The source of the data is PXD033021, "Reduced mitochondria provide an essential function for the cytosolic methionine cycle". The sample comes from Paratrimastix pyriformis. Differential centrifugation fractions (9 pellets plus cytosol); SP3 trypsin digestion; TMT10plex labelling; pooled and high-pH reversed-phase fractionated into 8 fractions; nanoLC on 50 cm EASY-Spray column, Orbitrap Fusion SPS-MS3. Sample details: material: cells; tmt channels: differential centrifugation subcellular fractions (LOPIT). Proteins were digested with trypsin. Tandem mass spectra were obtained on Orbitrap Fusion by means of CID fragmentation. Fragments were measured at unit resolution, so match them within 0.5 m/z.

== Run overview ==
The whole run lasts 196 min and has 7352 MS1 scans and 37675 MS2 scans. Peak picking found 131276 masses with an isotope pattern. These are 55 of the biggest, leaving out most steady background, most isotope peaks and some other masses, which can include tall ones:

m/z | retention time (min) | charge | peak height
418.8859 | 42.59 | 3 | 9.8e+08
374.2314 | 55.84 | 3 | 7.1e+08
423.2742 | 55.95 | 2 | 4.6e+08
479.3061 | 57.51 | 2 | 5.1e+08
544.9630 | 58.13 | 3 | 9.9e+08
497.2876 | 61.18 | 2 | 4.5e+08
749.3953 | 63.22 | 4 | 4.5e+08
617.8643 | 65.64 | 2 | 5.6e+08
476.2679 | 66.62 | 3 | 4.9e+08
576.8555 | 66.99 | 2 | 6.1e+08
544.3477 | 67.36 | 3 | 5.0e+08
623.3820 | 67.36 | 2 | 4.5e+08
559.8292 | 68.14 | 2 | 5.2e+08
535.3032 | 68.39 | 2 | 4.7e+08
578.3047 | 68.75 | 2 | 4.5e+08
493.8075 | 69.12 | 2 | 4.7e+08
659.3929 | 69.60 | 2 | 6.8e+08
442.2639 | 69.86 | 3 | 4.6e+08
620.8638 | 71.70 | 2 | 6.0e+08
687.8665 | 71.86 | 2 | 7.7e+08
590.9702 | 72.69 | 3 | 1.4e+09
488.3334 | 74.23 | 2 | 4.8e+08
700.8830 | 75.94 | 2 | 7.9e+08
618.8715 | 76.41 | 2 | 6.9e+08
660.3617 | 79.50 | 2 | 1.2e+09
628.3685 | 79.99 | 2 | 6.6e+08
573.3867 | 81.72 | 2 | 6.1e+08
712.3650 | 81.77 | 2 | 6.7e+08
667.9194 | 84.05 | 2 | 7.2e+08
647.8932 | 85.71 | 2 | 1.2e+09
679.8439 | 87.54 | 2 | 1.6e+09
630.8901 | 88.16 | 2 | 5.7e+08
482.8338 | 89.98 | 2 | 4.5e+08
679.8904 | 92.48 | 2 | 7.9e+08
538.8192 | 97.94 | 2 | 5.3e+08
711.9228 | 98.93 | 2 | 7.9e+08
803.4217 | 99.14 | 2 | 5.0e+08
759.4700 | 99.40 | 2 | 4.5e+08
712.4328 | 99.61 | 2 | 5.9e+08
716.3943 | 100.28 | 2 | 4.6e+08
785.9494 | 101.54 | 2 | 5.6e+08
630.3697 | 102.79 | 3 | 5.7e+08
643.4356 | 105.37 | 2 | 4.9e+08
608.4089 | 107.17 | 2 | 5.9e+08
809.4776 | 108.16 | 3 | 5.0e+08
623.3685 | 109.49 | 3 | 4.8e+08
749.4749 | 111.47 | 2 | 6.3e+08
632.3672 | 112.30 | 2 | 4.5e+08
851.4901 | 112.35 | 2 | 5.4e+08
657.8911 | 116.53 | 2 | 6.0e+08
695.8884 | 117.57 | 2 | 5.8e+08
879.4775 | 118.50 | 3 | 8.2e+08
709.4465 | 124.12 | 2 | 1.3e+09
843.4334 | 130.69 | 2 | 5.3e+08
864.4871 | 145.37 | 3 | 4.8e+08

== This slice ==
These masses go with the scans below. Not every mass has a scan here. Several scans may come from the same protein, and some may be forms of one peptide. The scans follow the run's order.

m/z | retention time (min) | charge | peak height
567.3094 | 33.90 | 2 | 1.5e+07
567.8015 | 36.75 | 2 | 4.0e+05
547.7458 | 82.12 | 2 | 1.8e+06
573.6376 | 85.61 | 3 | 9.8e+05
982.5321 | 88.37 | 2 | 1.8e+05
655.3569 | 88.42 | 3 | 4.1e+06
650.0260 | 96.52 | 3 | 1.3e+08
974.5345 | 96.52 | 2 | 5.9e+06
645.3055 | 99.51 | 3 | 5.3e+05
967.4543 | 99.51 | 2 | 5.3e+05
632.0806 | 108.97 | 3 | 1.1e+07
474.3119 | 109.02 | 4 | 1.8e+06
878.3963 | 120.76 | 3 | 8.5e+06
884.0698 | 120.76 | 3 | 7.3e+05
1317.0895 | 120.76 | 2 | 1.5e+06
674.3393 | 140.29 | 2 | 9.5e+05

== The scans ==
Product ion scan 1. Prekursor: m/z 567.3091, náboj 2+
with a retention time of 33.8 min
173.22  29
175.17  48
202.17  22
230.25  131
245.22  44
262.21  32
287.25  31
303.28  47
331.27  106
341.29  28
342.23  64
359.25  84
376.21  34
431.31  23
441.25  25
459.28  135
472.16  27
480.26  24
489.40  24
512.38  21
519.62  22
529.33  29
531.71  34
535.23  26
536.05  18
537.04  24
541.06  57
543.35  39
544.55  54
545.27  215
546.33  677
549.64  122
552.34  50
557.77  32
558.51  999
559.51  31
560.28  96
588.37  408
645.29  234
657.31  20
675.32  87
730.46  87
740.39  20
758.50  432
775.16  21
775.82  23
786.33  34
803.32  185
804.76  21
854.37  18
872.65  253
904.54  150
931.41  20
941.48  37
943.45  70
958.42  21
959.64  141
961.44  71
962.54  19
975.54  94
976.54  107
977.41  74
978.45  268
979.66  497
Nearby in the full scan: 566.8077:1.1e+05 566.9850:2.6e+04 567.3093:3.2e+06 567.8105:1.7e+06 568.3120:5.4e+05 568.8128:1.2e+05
Assigned peaks:
558.51: parent-18(2+)
546.33: y5
758.50: b5
588.37: b3
872.65: b6
645.29: b4
803.32: y7
959.64: b7
459.28: b2
331.27: b1
560.28: a3
675.32: y6
730.46: a5
359.25: y3-17
175.17: y1
303.28: a1
941.48: b7-18
786.33: y7-17
376.21: y3
262.21: y2
529.33: y5-17
441.25: b2-18
489.40: y4
431.31: a2
740.39: b5-18
657.31: y6-18
Matches:
1. (+229.16)-TQEGINSR - 99%
Protein: 60S ribosomal protein L30 (PAPYR_9459, A0ABQ8UCE6)

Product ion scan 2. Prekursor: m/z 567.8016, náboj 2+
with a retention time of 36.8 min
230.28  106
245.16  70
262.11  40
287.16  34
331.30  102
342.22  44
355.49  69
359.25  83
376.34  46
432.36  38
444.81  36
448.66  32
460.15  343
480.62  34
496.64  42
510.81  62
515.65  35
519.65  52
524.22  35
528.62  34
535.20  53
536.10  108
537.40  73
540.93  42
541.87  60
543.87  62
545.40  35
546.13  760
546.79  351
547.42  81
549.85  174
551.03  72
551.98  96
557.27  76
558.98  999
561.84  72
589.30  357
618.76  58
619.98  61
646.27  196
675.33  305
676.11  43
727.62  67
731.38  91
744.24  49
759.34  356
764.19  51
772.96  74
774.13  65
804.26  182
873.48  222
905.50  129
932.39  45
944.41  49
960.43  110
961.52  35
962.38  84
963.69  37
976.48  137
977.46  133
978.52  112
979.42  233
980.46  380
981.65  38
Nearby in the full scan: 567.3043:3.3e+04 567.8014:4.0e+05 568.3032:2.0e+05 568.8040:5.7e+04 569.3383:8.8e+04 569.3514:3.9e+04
Against scan 1, this peptide measures about 0.99 Da heavier. Shared peaks include scan 1's b1, y2, y3, y5 and y6.
Assigned peaks:
558.98: parent-18(2+)
546.13: y5
589.30: b3
759.34: b5
460.15: b2
675.33: y6
873.48: b6
646.27: b4
804.26: y7
960.43: b7
331.30: b1
731.38: a5
359.25: y3-17
376.34: y3
262.11: y2
432.36: a2
961.52: b7+i
Matches:
1. (+229.16)-TQ(+0.98)EGINSR - 99%
Protein: 60S ribosomal protein L30 (PAPYR_9459, A0ABQ8UCE6)

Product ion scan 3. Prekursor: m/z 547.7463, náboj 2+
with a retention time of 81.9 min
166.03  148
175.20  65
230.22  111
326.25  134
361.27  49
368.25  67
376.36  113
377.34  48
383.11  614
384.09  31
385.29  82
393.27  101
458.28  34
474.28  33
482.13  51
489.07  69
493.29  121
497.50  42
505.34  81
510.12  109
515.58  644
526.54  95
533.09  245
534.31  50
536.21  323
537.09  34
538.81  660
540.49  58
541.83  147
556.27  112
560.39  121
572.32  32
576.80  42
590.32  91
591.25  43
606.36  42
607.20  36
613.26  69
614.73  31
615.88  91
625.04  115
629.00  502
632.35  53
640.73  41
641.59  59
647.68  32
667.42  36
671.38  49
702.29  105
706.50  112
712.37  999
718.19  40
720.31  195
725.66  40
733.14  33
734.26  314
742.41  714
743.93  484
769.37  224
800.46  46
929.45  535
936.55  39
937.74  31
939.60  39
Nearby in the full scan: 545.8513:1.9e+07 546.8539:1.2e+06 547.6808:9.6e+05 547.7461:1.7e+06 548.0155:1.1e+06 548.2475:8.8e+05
Assigned peaks:
712.37: b4
538.81: parent-18(2+)
383.11: y3
929.45: b6
769.37: b5
166.03: y1
326.25: y2
556.27: b2
702.29: y6
393.27: b1
613.26: b3
482.13: y4
384.09: y3+i
Matches:
1. (+229.16)-YYGVGC(+57.02)M(+15.99) - 99%
Protein: 60S ribosomal protein L30 (PAPYR_9459, A0ABQ8UCE6)

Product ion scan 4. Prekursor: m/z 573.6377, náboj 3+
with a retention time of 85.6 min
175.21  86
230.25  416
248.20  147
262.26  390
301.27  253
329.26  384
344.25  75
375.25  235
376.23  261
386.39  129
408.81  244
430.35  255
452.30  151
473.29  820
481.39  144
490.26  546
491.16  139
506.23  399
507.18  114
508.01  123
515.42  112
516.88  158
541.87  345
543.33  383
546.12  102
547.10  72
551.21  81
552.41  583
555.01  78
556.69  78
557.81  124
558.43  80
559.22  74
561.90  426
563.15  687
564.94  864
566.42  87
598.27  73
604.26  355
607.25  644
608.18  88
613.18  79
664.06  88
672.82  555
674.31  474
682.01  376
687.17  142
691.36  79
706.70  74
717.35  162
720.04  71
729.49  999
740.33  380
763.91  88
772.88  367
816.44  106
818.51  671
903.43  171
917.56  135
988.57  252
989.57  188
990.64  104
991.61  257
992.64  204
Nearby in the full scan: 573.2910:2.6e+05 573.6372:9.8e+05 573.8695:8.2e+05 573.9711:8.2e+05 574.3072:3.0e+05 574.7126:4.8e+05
Assigned peaks:
729.49: b10(2+)
607.25: b8(2+)
672.82: b9(2+)
490.26: b6(2+)
506.23: y4
262.26: y2
740.33: y6
772.88: b11(2+)
408.81: b5(2+)
375.25: y3
903.43: y7
516.88: y8(2+)
452.30: y7(2+)
481.39: b6-18(2+)
507.18: y4+i
816.44: b5
763.91: b11-18(2+)
175.21: y1
344.25: b4(2+)
598.27: b8-18(2+)
Matches:
1. K(+229.16)SEIEYYAMLSR - 65%
2. (+229.16)-KSEIEYYAMLSR - 20%
3. other - 15%
Protein: 60S ribosomal protein L30 (PAPYR_9459, A0ABQ8UCE6)

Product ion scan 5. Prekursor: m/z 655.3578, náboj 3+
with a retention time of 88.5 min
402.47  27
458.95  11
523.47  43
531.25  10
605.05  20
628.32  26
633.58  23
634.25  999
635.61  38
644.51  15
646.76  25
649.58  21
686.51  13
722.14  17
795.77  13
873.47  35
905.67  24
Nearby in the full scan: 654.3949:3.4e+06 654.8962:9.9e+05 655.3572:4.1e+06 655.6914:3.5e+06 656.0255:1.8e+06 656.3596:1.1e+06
Assigned peaks:
523.47: b5(2+)
402.47: b3(2+)
649.58: parent-18(3+)
605.05: b6(2+)
Matches:
1. (+229.16)-K(+229.16)SEIEYYAM(+15.99)LSR - 90%
Protein: 60S ribosomal protein L30 (PAPYR_9459, A0ABQ8UCE6)

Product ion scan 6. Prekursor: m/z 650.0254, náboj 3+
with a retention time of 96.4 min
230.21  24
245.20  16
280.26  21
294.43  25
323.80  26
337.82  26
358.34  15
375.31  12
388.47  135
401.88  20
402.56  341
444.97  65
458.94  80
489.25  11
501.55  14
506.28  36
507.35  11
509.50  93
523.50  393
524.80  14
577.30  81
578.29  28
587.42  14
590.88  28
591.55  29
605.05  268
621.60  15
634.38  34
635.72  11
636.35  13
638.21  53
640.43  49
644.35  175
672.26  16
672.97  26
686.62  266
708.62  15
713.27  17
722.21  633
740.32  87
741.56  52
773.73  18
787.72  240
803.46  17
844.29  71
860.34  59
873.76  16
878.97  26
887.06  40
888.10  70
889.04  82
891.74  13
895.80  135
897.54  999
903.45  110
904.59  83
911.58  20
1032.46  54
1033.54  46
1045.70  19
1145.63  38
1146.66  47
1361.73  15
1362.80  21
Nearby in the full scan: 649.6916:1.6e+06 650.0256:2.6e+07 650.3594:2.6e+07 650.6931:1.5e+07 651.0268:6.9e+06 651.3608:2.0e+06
Relative to scan 5, this peptide measures about 16.00 Da lighter. Recurring here: that scan's b3(2+), b5(2+) and b6(2+).
Assigned peaks:
722.21: b8(2+)
523.50: b5(2+)
402.56: b3(2+)
605.05: b6(2+)
686.62: b7(2+)
787.72: b9(2+)
644.35: parent-18(3+)
903.45: y7
740.32: y6
577.30: y5
458.94: b4(2+)
844.29: b10(2+)
1032.46: y8
1145.63: y9
506.28: y4
578.29: y5+i
337.82: b2(2+)
294.43: b1(2+)
507.35: y4+i
Matches:
1. (+229.16)-K(+229.16)SEIEYYAMLSR - 99%
Protein: 60S ribosomal protein L30 (PAPYR_9459, A0ABQ8UCE6)

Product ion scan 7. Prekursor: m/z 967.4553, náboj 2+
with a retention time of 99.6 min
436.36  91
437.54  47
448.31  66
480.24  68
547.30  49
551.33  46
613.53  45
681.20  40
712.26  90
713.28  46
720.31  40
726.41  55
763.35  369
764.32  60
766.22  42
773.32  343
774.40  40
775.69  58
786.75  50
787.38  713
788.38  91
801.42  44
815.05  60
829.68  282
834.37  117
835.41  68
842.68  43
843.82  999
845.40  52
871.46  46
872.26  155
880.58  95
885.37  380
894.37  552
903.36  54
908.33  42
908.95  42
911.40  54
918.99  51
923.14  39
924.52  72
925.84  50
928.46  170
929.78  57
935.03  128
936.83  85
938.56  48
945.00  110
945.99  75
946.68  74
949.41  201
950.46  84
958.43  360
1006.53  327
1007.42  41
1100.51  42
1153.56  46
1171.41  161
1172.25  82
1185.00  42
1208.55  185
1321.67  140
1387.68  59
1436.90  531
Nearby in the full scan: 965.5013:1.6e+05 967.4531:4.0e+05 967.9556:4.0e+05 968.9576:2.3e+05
Assigned peaks:
843.82: b14(2+)
787.38: y15(2+) or b13(2+)
894.37: b15(2+)
763.35: b5
958.43: parent-18(2+)
1006.53: b8
1208.55: b10
928.46: y8
1171.41: y11
1321.67: b11
834.37: b6
1172.25: y11+i
835.41: b6+i
480.24: y4-18
448.31: b2
764.32: b5+i
1387.68: y13
726.41: y6
911.40: y8-17
547.30: b3
1153.56: y11-18
1100.51: y10
1007.42: b8+i
Matches:
1. (+229.16)-MSVTDAGDSDIDHLTQ - 99%
Protein: 60S ribosomal protein L30 (PAPYR_9459, A0ABQ8UCE6)

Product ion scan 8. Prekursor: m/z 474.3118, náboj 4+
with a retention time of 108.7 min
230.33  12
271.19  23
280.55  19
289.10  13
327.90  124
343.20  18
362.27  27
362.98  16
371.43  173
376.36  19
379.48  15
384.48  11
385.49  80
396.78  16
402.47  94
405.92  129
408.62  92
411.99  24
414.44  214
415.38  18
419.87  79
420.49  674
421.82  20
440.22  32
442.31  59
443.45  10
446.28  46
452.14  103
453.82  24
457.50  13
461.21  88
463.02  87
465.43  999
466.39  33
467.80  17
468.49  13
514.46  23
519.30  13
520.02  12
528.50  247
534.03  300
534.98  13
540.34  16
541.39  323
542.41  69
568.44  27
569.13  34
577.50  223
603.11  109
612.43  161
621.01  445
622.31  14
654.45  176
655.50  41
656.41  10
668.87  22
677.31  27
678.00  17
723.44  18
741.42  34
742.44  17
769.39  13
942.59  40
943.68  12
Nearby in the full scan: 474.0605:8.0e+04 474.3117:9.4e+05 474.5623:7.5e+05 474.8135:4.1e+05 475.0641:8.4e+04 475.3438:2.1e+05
Assigned peaks:
420.49: y5(2+)
621.01: y9(2+)
541.39: b3
534.03: y7(2+)
528.50: b8(2+)
577.50: y8(2+)
414.44: y9(3+) or a2
654.45: b4
371.43: b5(2+)
405.92: b6-18(2+)
327.90: b4(2+)
452.14: y10(3+)
463.02: b7-18(2+)
385.49: y8(3+)
542.41: b3+i
442.31: b2
655.50: b4+i
942.59: b7
741.42: b5
677.31: y10(2+)
514.46: y2-18
943.68: b7+i
443.45: b2+i
Matches:
1. (+229.16)-IVVISSNIPPLRK(+229.16) - 99%
Protein: 60S ribosomal protein L30 (PAPYR_9459, A0ABQ8UCE6)

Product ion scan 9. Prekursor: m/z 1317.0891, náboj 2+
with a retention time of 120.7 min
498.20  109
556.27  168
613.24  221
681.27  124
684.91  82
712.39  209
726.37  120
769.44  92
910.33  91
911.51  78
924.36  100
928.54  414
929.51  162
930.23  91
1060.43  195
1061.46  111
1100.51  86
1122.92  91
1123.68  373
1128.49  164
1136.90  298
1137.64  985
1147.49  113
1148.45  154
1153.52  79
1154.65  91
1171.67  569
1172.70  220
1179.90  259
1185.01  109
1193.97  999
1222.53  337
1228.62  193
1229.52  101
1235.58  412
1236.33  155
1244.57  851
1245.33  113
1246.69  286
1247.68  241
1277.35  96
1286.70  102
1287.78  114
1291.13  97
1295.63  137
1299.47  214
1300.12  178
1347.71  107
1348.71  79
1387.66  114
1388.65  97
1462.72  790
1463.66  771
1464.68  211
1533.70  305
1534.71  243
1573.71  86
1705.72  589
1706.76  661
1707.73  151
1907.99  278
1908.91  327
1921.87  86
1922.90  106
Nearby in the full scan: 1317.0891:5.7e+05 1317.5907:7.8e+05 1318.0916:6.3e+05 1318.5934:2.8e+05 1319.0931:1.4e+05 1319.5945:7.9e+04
Relative to scan 7, this peptide measures about 699.27 Da heavier. Shared peaks include that scan's y6, y8, y10, y11 and y13. Moved by the same mass: that scan's b2 to 1147.49 (b8 here), b3 to 1246.69 (b9 here), b5 to 1462.72 (b11 here), b6 to 1533.70 (b12 here), b8 to 1705.72 (b14 here).
Assigned peaks:
1193.97: b20(2+)
1462.72: b11
1463.66: b11+i
1706.76: b14+i
1705.72: b14
1171.67: y11
928.54: y8
1908.91: b16+i
1533.70: b12
1246.69: b9
1907.99: b16
1534.71: b12+i
1247.68: b9+i
613.24: y5 or b3
1172.70: y11+i
712.39: b4
1060.43: b7
1228.62: b9-18
556.27: b2
726.37: y6
1387.66: y13
1147.49: b8
1061.46: b7+i
498.20: y4
1347.71: b10
1922.90: y18+i
1286.70: y12
1229.52: b9-18+i
1388.65: y13+i
769.44: b5
1100.51: y10
1921.87: y18
1573.71: y15
1153.52: y11-18
1348.71: b10+i
Matches:
1. (+229.16)-YYGVGC(+57.02)MSVTDAGDSDIDHLTQ - 99%
Protein: 60S ribosomal protein L30 (PAPYR_9459, A0ABQ8UCE6)

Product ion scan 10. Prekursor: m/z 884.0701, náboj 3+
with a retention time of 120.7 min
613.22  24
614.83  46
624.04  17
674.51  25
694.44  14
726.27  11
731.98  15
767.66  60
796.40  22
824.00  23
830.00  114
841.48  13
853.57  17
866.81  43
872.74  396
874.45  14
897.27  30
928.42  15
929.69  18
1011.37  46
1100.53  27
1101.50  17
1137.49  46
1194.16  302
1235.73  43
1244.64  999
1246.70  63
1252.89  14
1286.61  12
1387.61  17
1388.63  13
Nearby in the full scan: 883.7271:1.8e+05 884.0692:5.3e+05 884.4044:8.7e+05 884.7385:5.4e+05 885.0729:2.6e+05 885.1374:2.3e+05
Assigned peaks:
1244.64: b9-18
1100.53: y10
1101.50: y10+i
1387.61: y13
1388.63: y13+i
1286.61: y12
Matches:
1. (+229.16)-YYGVGC(+57.02)M(+15.99)SVTDAGDSDIDHLTQ as its M+1 isotope - 75%
2. other - 25%
Protein: 60S ribosomal protein L30 (PAPYR_9459, A0ABQ8UCE6), if the peptide is right

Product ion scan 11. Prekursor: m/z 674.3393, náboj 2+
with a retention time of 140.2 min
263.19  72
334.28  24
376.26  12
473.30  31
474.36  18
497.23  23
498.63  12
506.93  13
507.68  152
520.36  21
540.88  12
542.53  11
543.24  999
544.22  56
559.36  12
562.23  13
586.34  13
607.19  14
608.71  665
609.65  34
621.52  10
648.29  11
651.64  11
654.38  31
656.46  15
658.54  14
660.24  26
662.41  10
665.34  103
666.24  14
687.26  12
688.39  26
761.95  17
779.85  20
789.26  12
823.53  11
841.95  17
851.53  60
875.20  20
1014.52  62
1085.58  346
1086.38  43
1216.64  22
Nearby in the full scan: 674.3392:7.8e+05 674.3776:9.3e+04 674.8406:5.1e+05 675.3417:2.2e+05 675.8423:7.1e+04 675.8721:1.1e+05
Assigned peaks:
1085.58: b7
665.34: parent-18(2+)
263.19: y2
1014.52: b6
851.53: b5
1086.38: b7+i
660.24: y5
688.39: b4
334.28: y3
497.23: y4
1216.64: b8
Matches:
1. (+229.16)-SEIEYYAML - 99%
Protein: 60S ribosomal protein L30 (PAPYR_9459, A0ABQ8UCE6)

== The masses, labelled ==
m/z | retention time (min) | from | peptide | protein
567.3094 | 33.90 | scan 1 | (+229.16)-TQEGINSR | 60S ribosomal protein L30 (A0ABQ8UCE6)
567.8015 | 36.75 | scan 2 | (+229.16)-TQ(+0.98)EGINSR | 60S ribosomal protein L30 (A0ABQ8UCE6)
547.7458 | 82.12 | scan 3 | (+229.16)-YYGVGC(+57.02)M(+15.99) | 60S ribosomal protein L30 (A0ABQ8UCE6)
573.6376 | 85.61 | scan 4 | K(+229.16)SEIEYYAMLSR (site uncertain) | 60S ribosomal protein L30 (A0ABQ8UCE6)
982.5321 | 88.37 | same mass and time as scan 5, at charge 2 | (+229.16)-K(+229.16)SEIEYYAM(+15.99)LSR | 60S ribosomal protein L30 (A0ABQ8UCE6)
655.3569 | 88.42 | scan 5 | (+229.16)-K(+229.16)SEIEYYAM(+15.99)LSR | 60S ribosomal protein L30 (A0ABQ8UCE6)
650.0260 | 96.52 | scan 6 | (+229.16)-K(+229.16)SEIEYYAMLSR | 60S ribosomal protein L30 (A0ABQ8UCE6)
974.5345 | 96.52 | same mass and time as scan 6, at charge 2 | (+229.16)-K(+229.16)SEIEYYAMLSR | 60S ribosomal protein L30 (A0ABQ8UCE6)
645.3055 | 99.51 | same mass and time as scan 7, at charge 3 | (+229.16)-MSVTDAGDSDIDHLTQ | 60S ribosomal protein L30 (A0ABQ8UCE6)
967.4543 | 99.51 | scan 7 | (+229.16)-MSVTDAGDSDIDHLTQ | 60S ribosomal protein L30 (A0ABQ8UCE6)
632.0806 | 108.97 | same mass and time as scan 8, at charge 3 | (+229.16)-IVVISSNIPPLRK(+229.16) | 60S ribosomal protein L30 (A0ABQ8UCE6)
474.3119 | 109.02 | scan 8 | (+229.16)-IVVISSNIPPLRK(+229.16) | 60S ribosomal protein L30 (A0ABQ8UCE6)
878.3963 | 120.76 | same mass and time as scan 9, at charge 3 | (+229.16)-YYGVGC(+57.02)MSVTDAGDSDIDHLTQ | 60S ribosomal protein L30 (A0ABQ8UCE6)
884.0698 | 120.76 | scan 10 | (+229.16)-YYGVGC(+57.02)M(+15.99)SVTDAGDSDIDHLTQ as its M+1 isotope (uncertain) | 60S ribosomal protein L30 (A0ABQ8UCE6), if the peptide is right
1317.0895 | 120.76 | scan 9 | (+229.16)-YYGVGC(+57.02)MSVTDAGDSDIDHLTQ | 60S ribosomal protein L30 (A0ABQ8UCE6)
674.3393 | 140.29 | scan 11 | (+229.16)-SEIEYYAML | 60S ribosomal protein L30 (A0ABQ8UCE6)

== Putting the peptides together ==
- Scans 1, 2, 3, 4, 5, 6, 7, 8, 9 and 11: 7 peptides of 60S ribosomal protein L30 (PAPYR_9459, A0ABQ8UCE6). These scans cover residues 12-19, 47-70 and 90-111 of its 111 residues. Scan 10 may belong here too.